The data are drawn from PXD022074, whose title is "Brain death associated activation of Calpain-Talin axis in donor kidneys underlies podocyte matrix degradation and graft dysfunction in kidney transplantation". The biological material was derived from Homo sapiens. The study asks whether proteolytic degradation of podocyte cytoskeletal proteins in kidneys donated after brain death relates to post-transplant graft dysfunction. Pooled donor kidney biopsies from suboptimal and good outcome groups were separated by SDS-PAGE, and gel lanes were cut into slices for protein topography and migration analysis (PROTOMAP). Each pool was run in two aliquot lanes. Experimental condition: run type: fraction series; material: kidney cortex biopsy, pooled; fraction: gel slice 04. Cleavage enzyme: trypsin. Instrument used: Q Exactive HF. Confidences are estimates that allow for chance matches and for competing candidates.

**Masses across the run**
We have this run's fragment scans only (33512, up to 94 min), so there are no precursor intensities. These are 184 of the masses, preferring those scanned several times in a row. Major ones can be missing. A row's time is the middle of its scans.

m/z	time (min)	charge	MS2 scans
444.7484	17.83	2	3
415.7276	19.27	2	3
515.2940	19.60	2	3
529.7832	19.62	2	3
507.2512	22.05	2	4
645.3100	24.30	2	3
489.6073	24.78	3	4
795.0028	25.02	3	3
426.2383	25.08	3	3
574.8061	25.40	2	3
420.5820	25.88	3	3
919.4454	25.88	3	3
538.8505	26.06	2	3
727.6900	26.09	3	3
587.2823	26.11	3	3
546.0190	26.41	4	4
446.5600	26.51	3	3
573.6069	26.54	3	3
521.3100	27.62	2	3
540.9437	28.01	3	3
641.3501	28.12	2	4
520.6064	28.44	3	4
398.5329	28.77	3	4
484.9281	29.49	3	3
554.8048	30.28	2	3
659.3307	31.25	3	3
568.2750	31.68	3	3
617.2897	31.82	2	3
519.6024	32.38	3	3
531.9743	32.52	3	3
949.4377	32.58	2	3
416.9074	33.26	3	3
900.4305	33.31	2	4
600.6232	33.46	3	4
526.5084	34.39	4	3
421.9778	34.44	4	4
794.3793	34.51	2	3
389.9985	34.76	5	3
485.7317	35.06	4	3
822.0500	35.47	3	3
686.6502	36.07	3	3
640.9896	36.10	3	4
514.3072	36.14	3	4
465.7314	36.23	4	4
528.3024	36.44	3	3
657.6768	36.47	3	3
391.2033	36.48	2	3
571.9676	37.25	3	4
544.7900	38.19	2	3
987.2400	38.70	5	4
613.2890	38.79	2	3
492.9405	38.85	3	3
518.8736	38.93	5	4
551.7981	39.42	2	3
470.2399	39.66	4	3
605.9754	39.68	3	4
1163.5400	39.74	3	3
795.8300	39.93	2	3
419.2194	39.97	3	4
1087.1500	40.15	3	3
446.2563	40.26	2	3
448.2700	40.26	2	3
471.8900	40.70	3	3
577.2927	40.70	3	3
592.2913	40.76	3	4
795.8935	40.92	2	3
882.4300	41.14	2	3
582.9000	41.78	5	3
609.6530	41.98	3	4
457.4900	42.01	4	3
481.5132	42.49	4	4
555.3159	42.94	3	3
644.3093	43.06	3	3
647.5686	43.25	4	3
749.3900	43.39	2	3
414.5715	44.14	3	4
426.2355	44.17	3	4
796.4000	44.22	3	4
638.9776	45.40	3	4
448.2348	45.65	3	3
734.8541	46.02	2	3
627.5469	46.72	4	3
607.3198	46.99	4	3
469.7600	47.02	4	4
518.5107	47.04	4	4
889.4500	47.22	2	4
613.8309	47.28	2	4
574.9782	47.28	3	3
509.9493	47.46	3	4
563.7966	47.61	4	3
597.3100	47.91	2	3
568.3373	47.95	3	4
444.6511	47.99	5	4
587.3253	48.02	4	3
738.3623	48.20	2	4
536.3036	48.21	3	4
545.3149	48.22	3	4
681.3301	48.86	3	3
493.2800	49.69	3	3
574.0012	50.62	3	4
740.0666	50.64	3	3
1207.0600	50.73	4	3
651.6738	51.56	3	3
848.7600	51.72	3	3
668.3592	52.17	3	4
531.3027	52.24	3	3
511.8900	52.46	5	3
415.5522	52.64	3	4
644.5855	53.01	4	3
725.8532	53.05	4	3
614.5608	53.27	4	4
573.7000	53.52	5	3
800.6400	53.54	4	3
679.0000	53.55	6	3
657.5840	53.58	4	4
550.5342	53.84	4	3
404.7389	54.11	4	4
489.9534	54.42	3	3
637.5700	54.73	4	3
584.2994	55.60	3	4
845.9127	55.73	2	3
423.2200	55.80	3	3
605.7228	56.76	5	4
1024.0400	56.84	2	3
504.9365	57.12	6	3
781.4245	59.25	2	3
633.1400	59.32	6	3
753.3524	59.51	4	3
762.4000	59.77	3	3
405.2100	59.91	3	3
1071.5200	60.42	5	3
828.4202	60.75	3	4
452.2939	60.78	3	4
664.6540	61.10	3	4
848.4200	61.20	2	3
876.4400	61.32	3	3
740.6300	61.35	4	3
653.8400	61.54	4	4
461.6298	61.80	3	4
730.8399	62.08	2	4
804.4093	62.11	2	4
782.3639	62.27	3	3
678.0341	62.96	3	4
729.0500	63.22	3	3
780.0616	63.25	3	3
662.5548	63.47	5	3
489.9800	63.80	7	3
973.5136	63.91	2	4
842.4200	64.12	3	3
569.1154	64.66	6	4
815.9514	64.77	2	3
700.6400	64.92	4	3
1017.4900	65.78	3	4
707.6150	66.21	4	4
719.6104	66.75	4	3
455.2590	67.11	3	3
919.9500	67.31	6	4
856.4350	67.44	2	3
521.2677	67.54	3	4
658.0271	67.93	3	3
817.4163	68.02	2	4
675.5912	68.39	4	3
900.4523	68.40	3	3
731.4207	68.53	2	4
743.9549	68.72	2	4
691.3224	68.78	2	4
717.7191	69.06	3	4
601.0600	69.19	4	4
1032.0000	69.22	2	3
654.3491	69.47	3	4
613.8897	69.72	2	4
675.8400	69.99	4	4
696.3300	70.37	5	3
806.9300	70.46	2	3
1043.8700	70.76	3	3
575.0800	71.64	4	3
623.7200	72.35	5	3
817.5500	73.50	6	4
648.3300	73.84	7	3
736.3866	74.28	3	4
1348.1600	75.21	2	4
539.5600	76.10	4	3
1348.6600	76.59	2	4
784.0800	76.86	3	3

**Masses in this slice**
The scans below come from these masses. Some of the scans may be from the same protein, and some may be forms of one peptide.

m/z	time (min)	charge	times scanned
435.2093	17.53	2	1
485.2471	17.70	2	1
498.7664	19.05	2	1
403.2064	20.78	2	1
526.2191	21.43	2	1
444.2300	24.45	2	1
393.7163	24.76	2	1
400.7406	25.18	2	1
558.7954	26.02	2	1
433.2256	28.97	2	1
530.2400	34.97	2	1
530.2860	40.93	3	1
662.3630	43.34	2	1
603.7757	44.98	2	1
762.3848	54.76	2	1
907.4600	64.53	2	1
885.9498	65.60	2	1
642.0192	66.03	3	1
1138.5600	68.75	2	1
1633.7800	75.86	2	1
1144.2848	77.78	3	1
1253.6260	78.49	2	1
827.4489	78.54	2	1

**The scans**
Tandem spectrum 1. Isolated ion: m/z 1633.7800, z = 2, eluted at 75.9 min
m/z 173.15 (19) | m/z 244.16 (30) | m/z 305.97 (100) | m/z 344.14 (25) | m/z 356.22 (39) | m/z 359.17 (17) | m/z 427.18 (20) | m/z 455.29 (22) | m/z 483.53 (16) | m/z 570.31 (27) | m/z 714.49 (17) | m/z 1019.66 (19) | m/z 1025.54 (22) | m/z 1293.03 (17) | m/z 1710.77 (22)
Annotated peaks: y2 +PK (244.16); y9 (1025.54); b3 +LLE (356.22); b4 +V (455.29); b5 +D (570.31); int. EVD (344.14); int. AEEP (427.18)
Peptide: LLEVDLDTVPMAEEPEEDVDGLAEYTFPK isolated at M+2 (prob. 0.60)
Protein: Unconventional myosin-VIIb (MYO7B, Q6PIF6), if the peptide is right

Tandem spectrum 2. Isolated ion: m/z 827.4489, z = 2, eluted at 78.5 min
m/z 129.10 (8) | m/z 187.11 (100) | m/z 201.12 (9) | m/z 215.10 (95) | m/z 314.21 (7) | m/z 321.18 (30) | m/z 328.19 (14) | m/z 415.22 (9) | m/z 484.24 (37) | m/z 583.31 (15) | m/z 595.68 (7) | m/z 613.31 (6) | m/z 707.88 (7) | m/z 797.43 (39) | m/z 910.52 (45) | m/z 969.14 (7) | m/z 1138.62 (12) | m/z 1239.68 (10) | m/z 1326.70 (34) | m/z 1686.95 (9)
Annotated peaks: y3 +SSK (321.18); y4 +Y (484.24); y5 +V (583.31); y7 +TL (797.43); y8 +L (910.52); y10 +DI (1138.62); y11 +T (1239.68); y12 +S (1326.70); b2 +DV (215.10); b3 +L (328.19); b4 +S (415.22); y1-H2O (129.10); a2 (187.11); int. LS (201.12); int. TLV (314.21)
Peptide: DVLSTDILTLVYSSK (prob. 0.99)
Protein: Unconventional myosin-VIIb (MYO7B, Q6PIF6)

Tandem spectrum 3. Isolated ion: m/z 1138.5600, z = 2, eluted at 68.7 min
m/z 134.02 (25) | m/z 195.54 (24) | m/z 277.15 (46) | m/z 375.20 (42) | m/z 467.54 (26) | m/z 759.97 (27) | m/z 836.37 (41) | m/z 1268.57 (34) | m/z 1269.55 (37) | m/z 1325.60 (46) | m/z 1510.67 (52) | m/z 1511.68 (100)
Annotated peaks: y3 +AER (375.20); y7 (836.37); y11 (1268.57); y12 +G (1325.60); y14 +GQ (1510.67); b2 +YL (277.15); y14 isotope (1511.68)
Peptide: YLLNFIGQGPATYGPFC(+57.02)AER isolated at M+2 (prob. 0.85); alternatively YLLN(+0.98)FIGQGPATYGPFC(+57.02)AER isolated at M+1 (prob. 0.05)
Deamidation and a 13C precursor both add about 1 Da.
Protein: Unconventional myosin-VIIb (MYO7B, Q6PIF6)

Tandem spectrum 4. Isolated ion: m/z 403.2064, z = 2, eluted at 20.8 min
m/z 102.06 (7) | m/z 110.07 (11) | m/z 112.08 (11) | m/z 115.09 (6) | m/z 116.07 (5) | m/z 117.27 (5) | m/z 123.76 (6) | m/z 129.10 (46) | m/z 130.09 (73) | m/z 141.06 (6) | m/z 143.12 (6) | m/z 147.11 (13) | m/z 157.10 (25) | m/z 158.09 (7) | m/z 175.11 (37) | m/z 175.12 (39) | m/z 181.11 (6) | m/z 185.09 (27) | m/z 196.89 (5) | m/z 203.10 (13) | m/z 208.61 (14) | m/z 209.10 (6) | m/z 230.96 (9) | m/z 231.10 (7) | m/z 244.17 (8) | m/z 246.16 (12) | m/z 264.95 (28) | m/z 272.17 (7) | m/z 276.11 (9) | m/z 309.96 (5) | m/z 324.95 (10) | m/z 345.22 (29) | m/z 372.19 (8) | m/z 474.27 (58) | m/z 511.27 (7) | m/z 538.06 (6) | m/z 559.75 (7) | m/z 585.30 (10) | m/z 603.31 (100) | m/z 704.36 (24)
Annotated peaks: y1 +R (175.12); y2 +A (246.16); y3 +V (345.22); y4 +E (474.27); y5 +E (603.31); y6 +T (704.36); b2 +TT (203.10); y1-NH3 (158.09); y5-H2O (585.30); b2-H2O (185.09); a2 (175.11); int. TE (231.10); imm E (102.06)
Peptide: TTEEVAR (prob. 0.99)
Protein: Nestin (NES, P48681)

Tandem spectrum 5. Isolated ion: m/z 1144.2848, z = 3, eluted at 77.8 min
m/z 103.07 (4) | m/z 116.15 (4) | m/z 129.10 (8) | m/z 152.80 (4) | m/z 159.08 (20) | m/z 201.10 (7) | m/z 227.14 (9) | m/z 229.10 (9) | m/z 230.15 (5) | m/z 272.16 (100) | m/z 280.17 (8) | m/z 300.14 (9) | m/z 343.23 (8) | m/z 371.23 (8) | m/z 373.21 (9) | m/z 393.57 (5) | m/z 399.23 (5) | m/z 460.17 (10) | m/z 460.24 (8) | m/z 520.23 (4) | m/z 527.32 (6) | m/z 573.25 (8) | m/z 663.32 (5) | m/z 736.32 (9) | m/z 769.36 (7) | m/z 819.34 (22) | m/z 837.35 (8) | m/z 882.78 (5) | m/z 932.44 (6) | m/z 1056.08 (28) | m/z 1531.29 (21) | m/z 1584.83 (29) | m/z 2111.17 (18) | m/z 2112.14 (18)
Annotated peaks: y3 +PEK (373.21); y4 +S (460.24); y20 (2111.17); y20 2+ (1056.08); b2 +TG (159.08); b3 +L (272.16); b4 +V (371.23); y1-H2O (129.10); a4 (343.23); int. PM-CO (201.10); int. PM (229.10); int. TK (230.15); int. PMA (300.14); int. PMAC(+57.02) (460.17); int. PTVTK (527.32); int. PMAC(+57.02)L (573.25); int. PMAC(+57.02)LY (736.32)
Peptide: TGLVPMAC(+57.02)LYTIPTVTKPSAQLLSLLAMSPEK (prob. 0.60)
Protein: Unconventional myosin-VIIb (MYO7B, Q6PIF6), if the peptide is right

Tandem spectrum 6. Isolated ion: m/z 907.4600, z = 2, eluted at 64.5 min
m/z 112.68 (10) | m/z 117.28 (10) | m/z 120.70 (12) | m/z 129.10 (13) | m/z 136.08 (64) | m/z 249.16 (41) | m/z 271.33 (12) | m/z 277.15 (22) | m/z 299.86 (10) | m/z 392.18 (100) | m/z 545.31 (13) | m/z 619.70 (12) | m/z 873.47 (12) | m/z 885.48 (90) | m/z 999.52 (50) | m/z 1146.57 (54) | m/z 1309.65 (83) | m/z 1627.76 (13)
Annotated peaks: y5 (545.31); y9 (885.48); y10 +N (999.52); y11 +F (1146.57); y12 +Y (1309.65); b2 +YI (277.15); b3 +D (392.18); a2 (249.16); imm Y (136.08)
Peptide: YIDIYFNPSGVIEGAR (prob. 0.90)
Protein: Unconventional myosin-VIIb (MYO7B, Q6PIF6)

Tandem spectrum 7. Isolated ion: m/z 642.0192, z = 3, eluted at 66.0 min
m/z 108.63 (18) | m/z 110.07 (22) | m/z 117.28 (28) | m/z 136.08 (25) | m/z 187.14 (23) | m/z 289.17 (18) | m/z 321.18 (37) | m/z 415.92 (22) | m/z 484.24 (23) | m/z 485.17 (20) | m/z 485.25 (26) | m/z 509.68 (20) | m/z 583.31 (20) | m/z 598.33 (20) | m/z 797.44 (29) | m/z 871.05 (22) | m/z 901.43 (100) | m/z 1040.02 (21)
Against scan 2, the neutral mass is about 270.15 Da heavier. The peaks in common include scan 2's y3, y4, y5 and y7. Shifted by that mass: scan 2's b2 to 485.25 (b4 here), b3 to 598.33 (b5 here).
Annotated peaks: y3 +SSK (321.18); y4 +Y (484.24); y5 +V (583.31); y7 +TL (797.44); b4 (485.25); b5 +L (598.33); b8 +STD (901.43); imm Y (136.08)
Peptide: NRDVLSTDILTLVYSSK (prob. 0.90)
Protein: Unconventional myosin-VIIb (MYO7B, Q6PIF6)

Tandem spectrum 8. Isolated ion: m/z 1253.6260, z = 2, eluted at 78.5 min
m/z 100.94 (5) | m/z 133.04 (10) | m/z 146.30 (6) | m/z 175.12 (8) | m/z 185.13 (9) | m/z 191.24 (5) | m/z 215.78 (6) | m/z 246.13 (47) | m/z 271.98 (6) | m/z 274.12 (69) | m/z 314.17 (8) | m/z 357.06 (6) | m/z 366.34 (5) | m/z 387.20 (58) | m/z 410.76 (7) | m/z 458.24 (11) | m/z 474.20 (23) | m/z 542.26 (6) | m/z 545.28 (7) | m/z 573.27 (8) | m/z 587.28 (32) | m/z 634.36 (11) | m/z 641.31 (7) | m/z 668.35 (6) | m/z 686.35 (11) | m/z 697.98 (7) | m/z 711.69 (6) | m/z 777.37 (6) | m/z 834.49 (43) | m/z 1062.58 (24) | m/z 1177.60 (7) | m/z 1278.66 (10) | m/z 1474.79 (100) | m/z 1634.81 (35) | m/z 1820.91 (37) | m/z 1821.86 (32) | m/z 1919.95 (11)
Annotated peaks: y1 +R (175.12); y5 (634.36); y7 +SI (834.49); y9 +LD (1062.58); y10 +D (1177.60); y11 +T (1278.66); y13 +PV (1474.79); y14 +C(+57.02) (1634.81); y15 +W (1820.91); y16 +V (1919.95); b2 +C(+57.02)L (274.12); b3 +I (387.20); b4 +A (458.24); b5 +E (587.28); b6 +V (686.35); b6-H2O (668.35); a1 (133.04); a2 (246.13); int. IA (185.13); int. IAE (314.17); int. PVTDLD (641.31)
Peptide: C(+57.02)LIAEVWC(+57.02)PVTDLDSIQFALR (prob. 0.99)
Protein: V-type proton ATPase 116 kDa subunit a 1 (ATP6V0A1, Q93050)

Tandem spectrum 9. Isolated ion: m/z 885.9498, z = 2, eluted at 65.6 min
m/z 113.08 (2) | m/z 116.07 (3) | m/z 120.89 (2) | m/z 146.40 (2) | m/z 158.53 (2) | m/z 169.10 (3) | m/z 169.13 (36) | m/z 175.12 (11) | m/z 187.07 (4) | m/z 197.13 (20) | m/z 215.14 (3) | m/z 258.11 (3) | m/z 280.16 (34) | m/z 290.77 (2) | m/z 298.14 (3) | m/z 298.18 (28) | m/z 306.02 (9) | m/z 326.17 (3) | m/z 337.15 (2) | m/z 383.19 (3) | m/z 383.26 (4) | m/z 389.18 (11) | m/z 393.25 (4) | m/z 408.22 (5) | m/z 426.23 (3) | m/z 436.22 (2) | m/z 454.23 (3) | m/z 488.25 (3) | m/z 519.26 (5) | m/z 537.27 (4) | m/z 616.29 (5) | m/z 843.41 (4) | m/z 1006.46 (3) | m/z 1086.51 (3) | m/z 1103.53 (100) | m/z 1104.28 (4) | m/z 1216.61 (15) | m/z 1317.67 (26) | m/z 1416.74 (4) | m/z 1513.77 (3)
Annotated peaks: y1 +R (175.12); y4 +YFM (616.29); y6 +QV (843.41); y7 +Y (1006.46); y8 +P (1103.53); y9 +L (1216.61); y10 +T (1317.67); y11 +V (1416.74); y12 +P (1513.77); b2 +EG (187.07); b3 +A (258.11); b5 +PV (454.23); y8-NH3 (1086.51); b4-H2O (337.15); b5-H2O (436.22); b6-H2O (537.27); int. AP (169.10); int. PV-CO (169.13); int. PV (197.13); int. TL (215.14); int. PVT-H2O (280.16); int. PVT (298.18); int. PYQ (389.18); int. PYQV (488.25)
Peptide: EGAPVTLPYQVYFMR (prob. 0.99)
Protein: Unconventional myosin-VIIb (MYO7B, Q6PIF6)

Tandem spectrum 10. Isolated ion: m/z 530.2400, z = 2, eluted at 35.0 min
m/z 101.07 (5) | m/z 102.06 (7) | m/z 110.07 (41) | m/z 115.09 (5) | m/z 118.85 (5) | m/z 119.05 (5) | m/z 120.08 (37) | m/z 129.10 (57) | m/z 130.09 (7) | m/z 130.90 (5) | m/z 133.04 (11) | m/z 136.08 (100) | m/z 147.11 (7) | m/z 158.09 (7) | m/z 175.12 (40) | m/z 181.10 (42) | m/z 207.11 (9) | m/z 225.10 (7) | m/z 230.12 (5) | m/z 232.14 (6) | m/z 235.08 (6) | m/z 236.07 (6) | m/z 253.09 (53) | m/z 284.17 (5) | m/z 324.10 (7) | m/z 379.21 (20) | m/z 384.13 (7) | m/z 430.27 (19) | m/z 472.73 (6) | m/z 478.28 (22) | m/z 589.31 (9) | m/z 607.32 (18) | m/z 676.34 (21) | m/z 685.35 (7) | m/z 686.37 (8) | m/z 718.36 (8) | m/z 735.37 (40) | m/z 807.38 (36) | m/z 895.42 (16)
Annotated peaks: y1 +R (175.12); y4 +AIA (430.27); y6 +MD (676.34); y7 +M (807.38); y8 2+ +H (472.73); b2 +DH (253.09); b3 +M (384.13); y1-NH3 (158.09); b2-H2O (235.08); a2 (225.10); imm H (110.07)
Peptide: DHMMDAIAR (prob. 0.99)
Protein: Unconventional myosin-VIIb (MYO7B, Q6PIF6)

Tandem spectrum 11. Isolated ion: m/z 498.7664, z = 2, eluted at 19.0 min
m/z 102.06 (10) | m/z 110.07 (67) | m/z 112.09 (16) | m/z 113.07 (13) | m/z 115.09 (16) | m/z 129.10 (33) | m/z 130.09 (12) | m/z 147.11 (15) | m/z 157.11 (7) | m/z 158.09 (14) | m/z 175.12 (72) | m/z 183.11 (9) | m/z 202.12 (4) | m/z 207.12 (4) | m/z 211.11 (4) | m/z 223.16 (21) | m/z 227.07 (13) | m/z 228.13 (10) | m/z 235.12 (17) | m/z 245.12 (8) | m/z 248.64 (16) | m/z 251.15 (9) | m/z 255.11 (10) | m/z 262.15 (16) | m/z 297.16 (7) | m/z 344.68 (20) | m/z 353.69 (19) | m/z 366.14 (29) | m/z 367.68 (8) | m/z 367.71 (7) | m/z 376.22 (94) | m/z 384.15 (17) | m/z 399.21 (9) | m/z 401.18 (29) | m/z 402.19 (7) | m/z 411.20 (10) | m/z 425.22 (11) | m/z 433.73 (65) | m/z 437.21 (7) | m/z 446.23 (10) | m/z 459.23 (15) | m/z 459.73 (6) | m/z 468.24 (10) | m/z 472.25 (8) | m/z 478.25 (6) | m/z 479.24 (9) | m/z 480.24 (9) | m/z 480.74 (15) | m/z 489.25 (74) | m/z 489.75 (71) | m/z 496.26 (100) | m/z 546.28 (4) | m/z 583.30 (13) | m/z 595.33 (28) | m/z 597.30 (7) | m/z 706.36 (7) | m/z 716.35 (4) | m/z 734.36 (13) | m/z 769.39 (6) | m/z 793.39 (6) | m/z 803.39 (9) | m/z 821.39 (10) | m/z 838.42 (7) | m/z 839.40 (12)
Annotated peaks: y1 +K (147.11); y4 +ANN (446.23); y5 +H (583.30); y7 +SV (769.39); b2 +LN (228.13); y1-H2O (129.10); y1-NH3 (130.09); b2-NH3 (211.11); b3-H2O (297.16); imm H (110.07)
Peptide: LNSVHANNK (prob. 0.90)
Protein: Unconventional myosin-VIIb (MYO7B, Q6PIF6)

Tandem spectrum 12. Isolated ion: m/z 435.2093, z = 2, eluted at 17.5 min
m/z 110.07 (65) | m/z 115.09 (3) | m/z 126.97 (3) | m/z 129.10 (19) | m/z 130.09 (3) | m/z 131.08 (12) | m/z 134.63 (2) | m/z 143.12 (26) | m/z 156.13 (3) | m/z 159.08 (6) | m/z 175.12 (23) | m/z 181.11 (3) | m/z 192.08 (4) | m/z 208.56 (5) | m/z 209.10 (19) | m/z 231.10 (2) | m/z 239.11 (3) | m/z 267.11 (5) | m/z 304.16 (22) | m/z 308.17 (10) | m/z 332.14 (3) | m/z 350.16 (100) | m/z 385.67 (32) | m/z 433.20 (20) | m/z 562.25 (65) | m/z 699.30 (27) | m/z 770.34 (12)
Annotated peaks: y1 +R (175.12); y2 +E (304.16); y3 +E (433.20); y4 +E (562.25); y5 +H (699.30); y5 2+ (350.16); y6 +A (770.34); y6 2+ (385.67); b3 +VAH (308.17); a2 (143.12); int. AH-CO (181.11); int. AH (209.10); int. HE-CO (239.11); int. HE (267.11); imm H (110.07)
Peptide: VAHEEER (prob. 0.99)
Protein: Nestin (NES, P48681)

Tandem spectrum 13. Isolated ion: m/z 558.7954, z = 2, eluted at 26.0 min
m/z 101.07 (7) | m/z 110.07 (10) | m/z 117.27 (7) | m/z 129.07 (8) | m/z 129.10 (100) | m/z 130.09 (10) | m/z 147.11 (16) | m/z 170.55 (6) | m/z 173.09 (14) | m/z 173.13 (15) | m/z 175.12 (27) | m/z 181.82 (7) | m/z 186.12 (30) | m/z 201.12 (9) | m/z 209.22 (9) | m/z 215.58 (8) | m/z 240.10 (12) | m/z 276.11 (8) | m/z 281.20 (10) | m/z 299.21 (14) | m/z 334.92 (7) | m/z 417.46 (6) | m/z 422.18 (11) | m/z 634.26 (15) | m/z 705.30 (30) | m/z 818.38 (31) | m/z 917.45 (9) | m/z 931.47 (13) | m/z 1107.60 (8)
Annotated peaks: y1 +R (175.12); y3 +C(+57.02)S (422.18); y5 +PD (634.26); y6 +A (705.30); y7 +L (818.38); y8 +L (931.47); b2 +GK (186.12); b3 +L (299.21); b3-H2O (281.20)
Peptide: GKLLAPDC(+57.02)SR (prob. 0.99)
Protein: Unconventional myosin-VIIb (MYO7B, Q6PIF6)

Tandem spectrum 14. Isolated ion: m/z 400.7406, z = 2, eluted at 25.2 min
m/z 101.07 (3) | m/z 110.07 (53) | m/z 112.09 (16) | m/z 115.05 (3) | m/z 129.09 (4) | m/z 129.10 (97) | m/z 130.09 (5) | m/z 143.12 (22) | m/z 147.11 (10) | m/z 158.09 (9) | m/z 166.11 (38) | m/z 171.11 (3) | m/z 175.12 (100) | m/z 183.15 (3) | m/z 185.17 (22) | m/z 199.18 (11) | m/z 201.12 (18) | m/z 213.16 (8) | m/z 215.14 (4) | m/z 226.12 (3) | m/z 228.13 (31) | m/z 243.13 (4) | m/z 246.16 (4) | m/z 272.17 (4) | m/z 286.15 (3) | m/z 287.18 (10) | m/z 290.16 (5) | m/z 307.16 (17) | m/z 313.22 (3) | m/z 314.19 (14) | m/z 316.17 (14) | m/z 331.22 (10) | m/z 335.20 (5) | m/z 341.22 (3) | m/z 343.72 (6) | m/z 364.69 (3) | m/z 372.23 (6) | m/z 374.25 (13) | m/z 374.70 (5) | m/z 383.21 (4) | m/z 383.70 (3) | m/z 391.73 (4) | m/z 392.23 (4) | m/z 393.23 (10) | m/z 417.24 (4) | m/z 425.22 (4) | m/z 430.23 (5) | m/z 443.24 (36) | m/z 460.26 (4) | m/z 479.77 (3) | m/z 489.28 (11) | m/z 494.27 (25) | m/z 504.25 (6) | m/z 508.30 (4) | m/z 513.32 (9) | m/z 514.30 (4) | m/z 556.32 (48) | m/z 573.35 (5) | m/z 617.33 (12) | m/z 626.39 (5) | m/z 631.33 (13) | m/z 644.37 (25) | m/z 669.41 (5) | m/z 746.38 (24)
Annotated peaks: y1 +R (175.12); y2 +R (331.22); y3 +E (460.26); y4 +L (573.35); y4 2+ (287.18); y5 2+ +L (343.72); y6 2+ +G (372.23); b2 +GG (115.05); b3 +L (228.13); b4 +L (341.22); y1-NH3 (158.09); y2-NH3 (314.19); y3-NH3 (443.24); y4-NH3 (556.32); y5-NH3 (669.41); y5-NH3 2+ (335.20); p-H2O 2+ (391.73); p-NH3 2+ (392.23); imm R-NH3 (112.09)
Peptide: GGLLERR (prob. 0.99)
Protein: Nestin (NES, P48681)

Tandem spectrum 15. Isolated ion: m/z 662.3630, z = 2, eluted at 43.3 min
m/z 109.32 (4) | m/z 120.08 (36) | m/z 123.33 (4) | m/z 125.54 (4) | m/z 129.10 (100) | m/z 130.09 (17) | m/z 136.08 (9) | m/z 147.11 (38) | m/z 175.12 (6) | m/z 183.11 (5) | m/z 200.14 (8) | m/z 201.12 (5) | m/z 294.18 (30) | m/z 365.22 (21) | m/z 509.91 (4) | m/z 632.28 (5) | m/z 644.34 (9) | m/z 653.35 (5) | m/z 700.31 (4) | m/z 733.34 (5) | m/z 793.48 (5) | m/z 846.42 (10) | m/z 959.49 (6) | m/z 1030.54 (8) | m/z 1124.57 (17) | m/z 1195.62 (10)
Annotated peaks: y1 +K (147.11); y2 +F (294.18); y3 +A (365.22); y7 (793.48); y10 +TDD (1124.57); y11 +A (1195.62); b2 +KA (200.14); b6 (632.28); b7 +T (733.34); b8 +L (846.42); b9 +L (959.49); b10 +A (1030.54); y1-H2O (129.10); y1-NH3 (130.09); b2-NH3 (183.11); p-H2O 2+ (653.35); imm F (120.08)
Peptide: KATDDTTLLAFK (prob. 0.99)
Protein: Unconventional myosin-VIIb (MYO7B, Q6PIF6)

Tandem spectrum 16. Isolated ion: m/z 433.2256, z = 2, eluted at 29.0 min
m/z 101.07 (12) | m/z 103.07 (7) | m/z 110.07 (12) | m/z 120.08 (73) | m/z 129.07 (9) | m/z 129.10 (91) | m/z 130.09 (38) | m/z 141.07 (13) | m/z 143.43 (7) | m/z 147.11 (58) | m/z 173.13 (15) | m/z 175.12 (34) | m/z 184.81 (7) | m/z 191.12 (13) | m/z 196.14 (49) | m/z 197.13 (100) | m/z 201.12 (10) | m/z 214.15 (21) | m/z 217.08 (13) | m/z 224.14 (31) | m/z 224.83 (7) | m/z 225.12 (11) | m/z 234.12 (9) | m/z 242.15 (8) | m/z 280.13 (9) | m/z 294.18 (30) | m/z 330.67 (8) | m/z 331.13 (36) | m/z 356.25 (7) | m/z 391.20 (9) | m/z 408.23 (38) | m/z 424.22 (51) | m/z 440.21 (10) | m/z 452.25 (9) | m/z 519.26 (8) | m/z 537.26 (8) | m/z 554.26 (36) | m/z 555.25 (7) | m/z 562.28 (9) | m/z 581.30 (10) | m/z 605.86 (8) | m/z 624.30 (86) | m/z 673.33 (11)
Annotated peaks: y1 +K (147.11); y2 +F (294.18); y3 +N (408.23); y4 +E (537.26); y5 +S (624.30); b2 +QL (242.15); y1-H2O (129.10); y1-NH3 (130.09); y3-NH3 (391.20); y4-H2O (519.26); b2-H2O (224.14); b2-NH3 (225.12); b4-H2O (440.21); b5-H2O (554.26); a1 (101.07); a2 (214.15); p-H2O 2+ (424.22); int. LS-CO (173.13); int. LS (201.12); int. SE (217.08); int. SEN (331.13); imm F (120.08)
Peptide: QLSENFK (prob. 0.99)
Protein: Unconventional myosin-VIIb (MYO7B, Q6PIF6)

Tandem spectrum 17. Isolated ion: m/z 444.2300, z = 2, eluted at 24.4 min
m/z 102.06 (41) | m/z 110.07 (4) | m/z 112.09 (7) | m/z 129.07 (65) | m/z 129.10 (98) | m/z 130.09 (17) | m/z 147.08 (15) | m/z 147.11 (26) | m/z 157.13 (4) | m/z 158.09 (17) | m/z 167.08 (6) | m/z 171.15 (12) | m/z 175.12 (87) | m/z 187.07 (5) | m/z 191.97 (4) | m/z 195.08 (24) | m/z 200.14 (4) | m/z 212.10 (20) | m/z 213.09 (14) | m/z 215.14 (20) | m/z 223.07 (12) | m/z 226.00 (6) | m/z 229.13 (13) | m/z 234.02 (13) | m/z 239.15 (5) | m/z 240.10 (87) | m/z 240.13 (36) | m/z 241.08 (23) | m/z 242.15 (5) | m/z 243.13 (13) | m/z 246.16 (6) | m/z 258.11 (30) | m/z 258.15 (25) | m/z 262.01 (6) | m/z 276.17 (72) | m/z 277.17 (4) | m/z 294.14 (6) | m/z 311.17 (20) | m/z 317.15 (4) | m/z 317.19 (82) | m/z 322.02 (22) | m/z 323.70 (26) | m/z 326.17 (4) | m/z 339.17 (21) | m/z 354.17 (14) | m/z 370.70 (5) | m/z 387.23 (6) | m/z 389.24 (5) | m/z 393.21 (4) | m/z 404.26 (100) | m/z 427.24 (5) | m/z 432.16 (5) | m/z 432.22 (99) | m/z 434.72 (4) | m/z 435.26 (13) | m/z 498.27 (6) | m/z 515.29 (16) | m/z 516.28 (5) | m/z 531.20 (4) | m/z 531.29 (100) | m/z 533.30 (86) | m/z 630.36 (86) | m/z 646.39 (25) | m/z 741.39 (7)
Annotated peaks: y1 +R (175.12); y2 +A (246.16); y3 +A (317.19); y4 +D (432.22); y5 +V (531.29); y6 +V (630.36); b2 +EQ (258.11); y1-NH3 (158.09); y2-NH3 (229.13); y7-NH3 (741.39); y7-H2O 2+ (370.70); b2-H2O (240.10); b2-NH3 (241.08); b3-H2O (339.17); a1 (102.06); int. DA (187.07); imm R-NH3 (112.09)
Peptide: EQVVDAAR (prob. 0.90)
Protein: Unconventional myosin-VIIb (MYO7B, Q6PIF6)

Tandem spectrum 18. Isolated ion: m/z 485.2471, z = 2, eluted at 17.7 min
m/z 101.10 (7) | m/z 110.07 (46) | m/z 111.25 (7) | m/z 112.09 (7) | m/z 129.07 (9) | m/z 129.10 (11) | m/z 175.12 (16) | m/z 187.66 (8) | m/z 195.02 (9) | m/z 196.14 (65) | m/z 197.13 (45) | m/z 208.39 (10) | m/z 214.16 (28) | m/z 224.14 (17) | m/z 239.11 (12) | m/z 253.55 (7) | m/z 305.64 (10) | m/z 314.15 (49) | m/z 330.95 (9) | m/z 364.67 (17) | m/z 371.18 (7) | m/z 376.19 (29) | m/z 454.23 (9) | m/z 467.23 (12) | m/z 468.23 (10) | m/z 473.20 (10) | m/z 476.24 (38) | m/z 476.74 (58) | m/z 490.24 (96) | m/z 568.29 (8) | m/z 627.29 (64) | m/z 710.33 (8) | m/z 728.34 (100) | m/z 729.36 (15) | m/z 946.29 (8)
Annotated peaks: y1 +R (175.12); y3 +SN (376.19); y4 +N (490.24); y5 +H (627.29); y5 2+ (314.15); y6 +T (728.34); y6 2+ (364.67); y4-NH3 (473.20); y5-NH3 2+ (305.64); y6-H2O (710.33); b2-H2O (224.14); a2 (214.16); p-H2O 2+ (476.24); int. TH (239.11); imm H (110.07); imm R-NH3 (112.09)
Peptide: QLTHNSNR (prob. 0.99)
Protein: Unconventional myosin-VIIb (MYO7B, Q6PIF6)

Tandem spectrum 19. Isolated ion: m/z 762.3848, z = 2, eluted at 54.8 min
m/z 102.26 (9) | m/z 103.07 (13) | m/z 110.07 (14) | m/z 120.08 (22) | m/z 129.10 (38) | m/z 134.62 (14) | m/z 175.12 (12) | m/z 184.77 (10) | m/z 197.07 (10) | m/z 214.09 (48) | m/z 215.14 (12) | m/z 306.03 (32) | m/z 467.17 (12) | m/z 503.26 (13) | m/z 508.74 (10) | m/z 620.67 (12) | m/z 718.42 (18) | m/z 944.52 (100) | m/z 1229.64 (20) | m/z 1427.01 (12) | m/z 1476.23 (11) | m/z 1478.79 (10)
Annotated peaks: y1 +R (175.12); y6 (718.42); y8 +PE (944.52); y11 +GDL (1229.64); imm F (120.08)
Peptide: FM(+15.99)GDLPEPVLYAR (prob. 0.90)
Protein: Unconventional myosin-VIIb (MYO7B, Q6PIF6)

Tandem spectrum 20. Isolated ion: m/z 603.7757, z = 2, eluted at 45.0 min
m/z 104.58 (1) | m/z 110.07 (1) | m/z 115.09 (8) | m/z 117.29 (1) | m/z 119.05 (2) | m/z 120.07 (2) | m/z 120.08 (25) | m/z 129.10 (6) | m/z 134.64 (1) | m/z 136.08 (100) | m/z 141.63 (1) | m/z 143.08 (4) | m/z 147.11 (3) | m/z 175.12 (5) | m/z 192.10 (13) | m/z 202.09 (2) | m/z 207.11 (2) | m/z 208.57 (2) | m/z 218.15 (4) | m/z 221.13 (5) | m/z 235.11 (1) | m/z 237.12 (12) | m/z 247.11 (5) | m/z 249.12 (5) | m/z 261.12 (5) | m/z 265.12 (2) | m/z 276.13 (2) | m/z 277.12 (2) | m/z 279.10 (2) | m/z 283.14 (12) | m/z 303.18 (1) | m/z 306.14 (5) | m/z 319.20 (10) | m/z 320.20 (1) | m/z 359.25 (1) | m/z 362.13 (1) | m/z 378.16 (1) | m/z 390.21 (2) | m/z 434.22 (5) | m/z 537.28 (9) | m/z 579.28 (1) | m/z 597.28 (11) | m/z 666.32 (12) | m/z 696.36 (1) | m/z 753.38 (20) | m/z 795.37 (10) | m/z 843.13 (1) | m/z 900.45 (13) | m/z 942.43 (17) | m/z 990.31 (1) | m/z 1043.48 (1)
Annotated peaks: y1 +R (175.12); y2 +Q (303.18); y3 +S (390.21); y4 +F (537.28); y5 +E (666.32); y6 +E (795.37); y7 +F (942.43); y8 +T (1043.48); b2 +YT (265.12); b2-H2O (247.11); a2 (237.12); int. FS-CO (207.11); int. TF-CO (221.13); int. FS (235.11); int. TF (249.12); int. FE (277.12); imm F (120.08); imm Y (136.08)
Peptide: YTFEEFSQR (prob. 0.99)
Protein: Unconventional myosin-VIIb (MYO7B, Q6PIF6)

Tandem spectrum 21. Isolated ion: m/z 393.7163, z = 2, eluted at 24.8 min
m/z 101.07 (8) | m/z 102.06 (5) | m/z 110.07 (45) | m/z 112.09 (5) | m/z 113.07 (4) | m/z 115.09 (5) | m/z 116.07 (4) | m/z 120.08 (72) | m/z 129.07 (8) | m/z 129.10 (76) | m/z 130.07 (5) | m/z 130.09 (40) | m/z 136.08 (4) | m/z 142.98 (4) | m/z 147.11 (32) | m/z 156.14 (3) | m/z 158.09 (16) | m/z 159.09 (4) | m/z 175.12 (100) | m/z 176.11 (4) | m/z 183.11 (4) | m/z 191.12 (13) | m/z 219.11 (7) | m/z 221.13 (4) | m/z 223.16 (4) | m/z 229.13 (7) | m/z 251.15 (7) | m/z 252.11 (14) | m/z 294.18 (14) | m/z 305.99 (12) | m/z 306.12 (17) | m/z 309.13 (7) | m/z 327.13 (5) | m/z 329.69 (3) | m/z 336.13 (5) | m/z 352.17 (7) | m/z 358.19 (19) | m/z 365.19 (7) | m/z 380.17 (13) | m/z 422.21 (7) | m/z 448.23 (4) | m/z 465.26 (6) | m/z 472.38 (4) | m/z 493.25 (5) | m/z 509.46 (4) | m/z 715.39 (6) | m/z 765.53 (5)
Annotated peaks: y1 +K (147.11); y2 +F (294.18); y5 2+ +NHL (329.69); y6 +G (715.39); y6 2+ (358.19); b2 +AG (129.07); b4 +NH (380.17); b5 +L (493.25); y1-H2O (129.10); y1-NH3 (130.09); a2 (101.07); a4 (352.17); a5 (465.26); int. HL-CO (223.16); int. HL (251.15); int. NH (252.11); int. GNH (309.13); int. NHL (365.19); int. GNHL (422.21); imm H (110.07); imm F (120.08)
Peptide: AGNHLFK (prob. 0.95)
Protein: Unconventional myosin-VIIb (MYO7B, Q6PIF6)

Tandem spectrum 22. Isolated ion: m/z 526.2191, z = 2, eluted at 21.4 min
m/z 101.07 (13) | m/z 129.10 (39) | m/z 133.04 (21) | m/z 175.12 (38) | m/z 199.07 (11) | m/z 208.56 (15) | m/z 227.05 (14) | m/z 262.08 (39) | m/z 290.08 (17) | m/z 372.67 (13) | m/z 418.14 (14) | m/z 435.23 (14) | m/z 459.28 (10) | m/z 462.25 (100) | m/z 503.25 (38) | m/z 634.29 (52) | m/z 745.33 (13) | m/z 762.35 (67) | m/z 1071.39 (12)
Annotated peaks: y1 +R (175.12); y4 +AQE (503.25); y5 +M (634.29); y6 +Q (762.35); b2 +C(+57.02)E (290.08); b3 +Q (418.14); y6-NH3 (745.33); y6-H2O 2+ (372.67); a1 (133.04); a2 (262.08); imm Q (101.07)
Peptide: C(+57.02)EQMAQER (prob. 0.99)
Protein: Unconventional myosin-VIIb (MYO7B, Q6PIF6)

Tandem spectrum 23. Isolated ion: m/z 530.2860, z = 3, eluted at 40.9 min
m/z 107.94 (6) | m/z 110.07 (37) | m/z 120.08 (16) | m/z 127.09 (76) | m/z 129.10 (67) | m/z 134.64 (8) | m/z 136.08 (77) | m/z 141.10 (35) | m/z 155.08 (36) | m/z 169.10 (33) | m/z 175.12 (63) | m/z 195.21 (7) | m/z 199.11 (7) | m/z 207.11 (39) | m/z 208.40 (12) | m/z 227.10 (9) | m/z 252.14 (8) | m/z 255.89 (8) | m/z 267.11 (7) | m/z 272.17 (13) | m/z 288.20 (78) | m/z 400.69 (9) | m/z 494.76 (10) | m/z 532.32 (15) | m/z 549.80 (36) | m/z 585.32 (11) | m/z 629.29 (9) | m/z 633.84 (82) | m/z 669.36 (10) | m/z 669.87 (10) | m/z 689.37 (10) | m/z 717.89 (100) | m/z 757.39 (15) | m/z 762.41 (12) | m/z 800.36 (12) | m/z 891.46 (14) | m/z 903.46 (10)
Annotated peaks: y1 +R (175.12); y9 2+ (549.80); y10 2+ +A (585.32); y11 2+ +P (633.84); y12 2+ +A (669.36); y13 2+ +P (717.89); b2 +GP (155.08); b3 +P (252.14); a2 (127.09); int. PA-CO (141.10); int. PA (169.10); int. PE-CO (199.11); int. PE (227.10); y12 2+ isotope (669.87)
Peptide: GPPAPAPEVEELARR (prob. 0.90)
Protein: Nestin (NES, P48681)

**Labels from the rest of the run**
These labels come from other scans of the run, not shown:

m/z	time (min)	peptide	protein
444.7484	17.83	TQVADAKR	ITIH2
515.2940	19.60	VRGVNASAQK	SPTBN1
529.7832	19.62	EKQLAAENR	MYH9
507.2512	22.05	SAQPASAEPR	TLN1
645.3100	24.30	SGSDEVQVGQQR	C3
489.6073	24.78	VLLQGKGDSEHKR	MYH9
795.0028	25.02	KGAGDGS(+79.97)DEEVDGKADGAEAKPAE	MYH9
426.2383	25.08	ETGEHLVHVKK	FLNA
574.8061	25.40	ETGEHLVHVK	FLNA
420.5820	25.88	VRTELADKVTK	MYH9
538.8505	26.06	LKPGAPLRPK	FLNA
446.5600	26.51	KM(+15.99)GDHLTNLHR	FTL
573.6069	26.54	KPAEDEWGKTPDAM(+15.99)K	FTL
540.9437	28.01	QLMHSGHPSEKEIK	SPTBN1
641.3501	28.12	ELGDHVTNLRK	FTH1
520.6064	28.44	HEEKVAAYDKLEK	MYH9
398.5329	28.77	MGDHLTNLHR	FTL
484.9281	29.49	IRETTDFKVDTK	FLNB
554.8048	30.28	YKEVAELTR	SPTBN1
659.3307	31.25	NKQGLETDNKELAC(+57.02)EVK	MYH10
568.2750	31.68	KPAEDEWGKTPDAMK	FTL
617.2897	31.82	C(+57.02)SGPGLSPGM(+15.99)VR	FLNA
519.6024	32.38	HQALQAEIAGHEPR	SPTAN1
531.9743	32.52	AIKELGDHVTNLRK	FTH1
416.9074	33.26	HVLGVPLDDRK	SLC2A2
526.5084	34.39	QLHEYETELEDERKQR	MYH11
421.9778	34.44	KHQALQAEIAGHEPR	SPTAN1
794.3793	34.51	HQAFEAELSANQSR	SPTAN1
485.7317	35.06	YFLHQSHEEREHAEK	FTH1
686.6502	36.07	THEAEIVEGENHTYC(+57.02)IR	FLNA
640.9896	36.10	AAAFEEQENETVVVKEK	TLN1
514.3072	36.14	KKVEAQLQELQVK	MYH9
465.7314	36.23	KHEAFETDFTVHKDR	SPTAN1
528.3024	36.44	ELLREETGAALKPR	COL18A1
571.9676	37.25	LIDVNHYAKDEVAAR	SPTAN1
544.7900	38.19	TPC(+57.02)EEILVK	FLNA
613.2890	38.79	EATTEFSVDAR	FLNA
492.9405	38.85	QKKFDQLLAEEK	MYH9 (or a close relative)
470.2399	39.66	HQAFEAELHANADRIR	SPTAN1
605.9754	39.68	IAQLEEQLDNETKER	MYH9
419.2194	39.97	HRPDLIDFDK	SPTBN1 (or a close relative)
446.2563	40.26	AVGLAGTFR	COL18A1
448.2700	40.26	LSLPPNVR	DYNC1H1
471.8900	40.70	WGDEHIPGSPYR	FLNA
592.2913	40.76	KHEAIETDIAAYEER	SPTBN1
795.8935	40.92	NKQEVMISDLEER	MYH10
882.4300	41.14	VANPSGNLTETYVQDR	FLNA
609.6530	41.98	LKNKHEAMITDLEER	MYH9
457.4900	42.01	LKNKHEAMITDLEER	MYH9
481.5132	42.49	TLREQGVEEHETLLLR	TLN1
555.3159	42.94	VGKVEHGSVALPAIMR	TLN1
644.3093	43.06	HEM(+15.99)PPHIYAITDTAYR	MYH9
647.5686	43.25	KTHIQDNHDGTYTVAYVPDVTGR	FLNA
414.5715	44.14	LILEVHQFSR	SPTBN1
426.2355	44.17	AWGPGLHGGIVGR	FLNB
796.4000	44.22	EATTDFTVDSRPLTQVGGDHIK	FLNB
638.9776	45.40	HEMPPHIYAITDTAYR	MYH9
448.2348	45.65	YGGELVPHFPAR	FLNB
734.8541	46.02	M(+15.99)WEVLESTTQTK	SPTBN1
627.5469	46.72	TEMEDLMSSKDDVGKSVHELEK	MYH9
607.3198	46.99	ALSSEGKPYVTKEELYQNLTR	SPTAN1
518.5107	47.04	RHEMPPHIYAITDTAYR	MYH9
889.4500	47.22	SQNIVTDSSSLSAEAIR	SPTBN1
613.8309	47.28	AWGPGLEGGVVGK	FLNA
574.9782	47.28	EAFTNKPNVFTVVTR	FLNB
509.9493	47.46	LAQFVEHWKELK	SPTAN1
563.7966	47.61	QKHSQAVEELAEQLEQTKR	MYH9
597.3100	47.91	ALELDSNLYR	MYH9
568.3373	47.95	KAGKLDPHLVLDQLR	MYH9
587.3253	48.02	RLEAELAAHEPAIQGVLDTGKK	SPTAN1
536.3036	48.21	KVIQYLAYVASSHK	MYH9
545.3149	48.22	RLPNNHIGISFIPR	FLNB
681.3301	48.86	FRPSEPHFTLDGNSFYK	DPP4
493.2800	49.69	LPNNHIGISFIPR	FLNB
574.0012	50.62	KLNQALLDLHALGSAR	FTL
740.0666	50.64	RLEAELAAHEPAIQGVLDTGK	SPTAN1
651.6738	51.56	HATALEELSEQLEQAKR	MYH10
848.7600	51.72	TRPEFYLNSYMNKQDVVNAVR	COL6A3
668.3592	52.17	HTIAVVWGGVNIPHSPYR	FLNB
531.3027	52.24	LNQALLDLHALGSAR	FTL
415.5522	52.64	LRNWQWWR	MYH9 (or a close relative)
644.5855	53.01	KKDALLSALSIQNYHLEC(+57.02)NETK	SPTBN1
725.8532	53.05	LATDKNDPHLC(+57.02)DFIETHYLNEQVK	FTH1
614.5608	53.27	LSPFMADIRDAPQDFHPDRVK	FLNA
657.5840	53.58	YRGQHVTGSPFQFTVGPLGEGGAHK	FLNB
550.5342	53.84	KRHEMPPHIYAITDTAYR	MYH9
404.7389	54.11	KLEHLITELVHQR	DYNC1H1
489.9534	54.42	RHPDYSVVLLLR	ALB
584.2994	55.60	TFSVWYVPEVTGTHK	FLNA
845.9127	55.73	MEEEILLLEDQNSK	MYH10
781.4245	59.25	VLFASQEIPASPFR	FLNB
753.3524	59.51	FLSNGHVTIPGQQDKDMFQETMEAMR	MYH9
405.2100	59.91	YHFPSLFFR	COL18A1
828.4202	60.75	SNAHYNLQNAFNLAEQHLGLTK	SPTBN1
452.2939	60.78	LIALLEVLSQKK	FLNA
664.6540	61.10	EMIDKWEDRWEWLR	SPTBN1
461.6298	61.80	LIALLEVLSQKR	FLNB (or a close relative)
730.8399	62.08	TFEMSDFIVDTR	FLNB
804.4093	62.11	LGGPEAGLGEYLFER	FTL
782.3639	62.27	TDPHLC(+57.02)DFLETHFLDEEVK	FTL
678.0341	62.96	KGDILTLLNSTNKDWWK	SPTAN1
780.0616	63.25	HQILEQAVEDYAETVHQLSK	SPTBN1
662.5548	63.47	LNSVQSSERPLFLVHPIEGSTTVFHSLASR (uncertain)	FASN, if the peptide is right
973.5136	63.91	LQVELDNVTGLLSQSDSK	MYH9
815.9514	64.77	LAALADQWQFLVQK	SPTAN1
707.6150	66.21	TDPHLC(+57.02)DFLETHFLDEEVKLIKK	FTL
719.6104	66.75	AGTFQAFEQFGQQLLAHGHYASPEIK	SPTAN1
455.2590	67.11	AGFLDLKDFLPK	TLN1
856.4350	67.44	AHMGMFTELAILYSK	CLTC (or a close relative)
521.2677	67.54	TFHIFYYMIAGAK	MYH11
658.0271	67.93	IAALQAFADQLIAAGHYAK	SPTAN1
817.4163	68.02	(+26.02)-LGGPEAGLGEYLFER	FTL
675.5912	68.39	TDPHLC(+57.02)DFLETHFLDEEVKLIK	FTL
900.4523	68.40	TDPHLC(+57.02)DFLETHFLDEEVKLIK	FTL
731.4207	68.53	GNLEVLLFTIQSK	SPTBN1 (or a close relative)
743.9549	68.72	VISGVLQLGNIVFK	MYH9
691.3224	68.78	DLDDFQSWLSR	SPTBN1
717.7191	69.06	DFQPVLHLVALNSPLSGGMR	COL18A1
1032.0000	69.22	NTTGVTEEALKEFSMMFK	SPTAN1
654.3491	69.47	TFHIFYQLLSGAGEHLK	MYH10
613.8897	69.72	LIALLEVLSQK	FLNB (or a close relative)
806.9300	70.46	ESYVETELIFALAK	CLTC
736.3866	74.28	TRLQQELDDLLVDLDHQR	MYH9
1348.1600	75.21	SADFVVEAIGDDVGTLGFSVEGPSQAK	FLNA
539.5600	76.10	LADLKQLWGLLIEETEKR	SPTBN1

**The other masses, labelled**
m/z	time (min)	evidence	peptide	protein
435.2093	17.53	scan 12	VAHEEER	NES
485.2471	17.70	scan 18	QLTHNSNR	MYO7B
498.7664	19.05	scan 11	LNSVHANNK	MYO7B
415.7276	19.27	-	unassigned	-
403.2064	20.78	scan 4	TTEEVAR	NES
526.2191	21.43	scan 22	C(+57.02)EQMAQER	MYO7B
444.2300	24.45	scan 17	EQVVDAAR	MYO7B
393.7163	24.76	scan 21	AGNHLFK	MYO7B
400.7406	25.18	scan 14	GGLLERR	NES
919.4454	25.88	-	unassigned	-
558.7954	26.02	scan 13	GKLLAPDC(+57.02)SR	MYO7B
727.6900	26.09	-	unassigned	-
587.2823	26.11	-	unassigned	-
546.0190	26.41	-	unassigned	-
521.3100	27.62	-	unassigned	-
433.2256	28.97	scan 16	QLSENFK	MYO7B
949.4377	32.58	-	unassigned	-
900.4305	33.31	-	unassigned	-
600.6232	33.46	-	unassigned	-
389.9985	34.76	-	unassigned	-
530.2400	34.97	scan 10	DHMMDAIAR	MYO7B
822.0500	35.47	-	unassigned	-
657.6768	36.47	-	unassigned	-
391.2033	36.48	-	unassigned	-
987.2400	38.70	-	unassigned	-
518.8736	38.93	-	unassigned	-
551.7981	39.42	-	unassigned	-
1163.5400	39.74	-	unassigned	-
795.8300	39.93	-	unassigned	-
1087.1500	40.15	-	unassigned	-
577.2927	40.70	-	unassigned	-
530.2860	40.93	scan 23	GPPAPAPEVEELARR	NES
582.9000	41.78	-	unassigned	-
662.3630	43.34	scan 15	KATDDTTLLAFK	MYO7B
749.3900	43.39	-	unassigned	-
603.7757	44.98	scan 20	YTFEEFSQR	MYO7B
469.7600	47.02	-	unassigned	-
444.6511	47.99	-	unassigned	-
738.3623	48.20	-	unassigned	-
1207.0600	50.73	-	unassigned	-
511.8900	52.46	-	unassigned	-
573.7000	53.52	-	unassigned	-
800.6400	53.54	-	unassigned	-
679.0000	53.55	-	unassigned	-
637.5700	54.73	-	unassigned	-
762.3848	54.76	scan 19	FM(+15.99)GDLPEPVLYAR	MYO7B
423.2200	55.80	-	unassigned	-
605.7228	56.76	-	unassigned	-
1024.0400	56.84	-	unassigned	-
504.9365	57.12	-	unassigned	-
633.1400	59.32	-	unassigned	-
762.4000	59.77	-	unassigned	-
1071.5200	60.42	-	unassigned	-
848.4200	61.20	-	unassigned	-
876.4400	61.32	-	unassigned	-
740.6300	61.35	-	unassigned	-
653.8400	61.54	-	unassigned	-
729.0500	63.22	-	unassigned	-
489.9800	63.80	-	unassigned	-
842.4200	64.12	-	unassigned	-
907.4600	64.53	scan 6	YIDIYFNPSGVIEGAR	MYO7B
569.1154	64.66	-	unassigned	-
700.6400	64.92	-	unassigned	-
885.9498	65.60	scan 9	EGAPVTLPYQVYFMR	MYO7B
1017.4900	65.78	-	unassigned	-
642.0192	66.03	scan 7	NRDVLSTDILTLVYSSK	MYO7B
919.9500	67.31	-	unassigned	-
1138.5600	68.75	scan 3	YLLNFIGQGPATYGPFC(+57.02)AER isolated at M+2	MYO7B
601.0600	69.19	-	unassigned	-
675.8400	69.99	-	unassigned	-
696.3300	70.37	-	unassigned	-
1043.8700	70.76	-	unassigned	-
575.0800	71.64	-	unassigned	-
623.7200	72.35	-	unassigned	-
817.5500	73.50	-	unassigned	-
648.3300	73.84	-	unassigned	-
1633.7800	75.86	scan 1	LLEVDLDTVPMAEEPEEDVDGLAEYTFPK isolated at M+2 (uncertain)	MYO7B, if the peptide is right
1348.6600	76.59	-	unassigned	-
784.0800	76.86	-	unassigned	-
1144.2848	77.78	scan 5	TGLVPMAC(+57.02)LYTIPTVTKPSAQLLSLLAMSPEK (uncertain)	MYO7B, if the peptide is right
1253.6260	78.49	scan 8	C(+57.02)LIAEVWC(+57.02)PVTDLDSIQFALR	ATP6V0A1
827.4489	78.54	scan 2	DVLSTDILTLVYSSK	MYO7B

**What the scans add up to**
- Scans 2, 3, 6, 7, 9, 10, 11, 13, 15, 16, 17, 18, 19, 20, 21 and 22: 16 peptides of Unconventional myosin-VIIb (MYO7B, Q6PIF6). These scans cover residues 216-231, 528-536, 569-585, 612-618, 695-703, 1020-1032, 1117-1123, 1150-1169, 1256-1272, 1394-1401, 1513-1524, 1717-1724, 1760-1769 and 1878-1892 of its 2116 residues. Scans 1 and 5 may belong here too.
- Scans 4, 12, 14 and 23: 4 peptides of Nestin (NES, P48681). These scans cover residues 105-111, 142-148, 167-181 and 233-239 of its 1621 residues.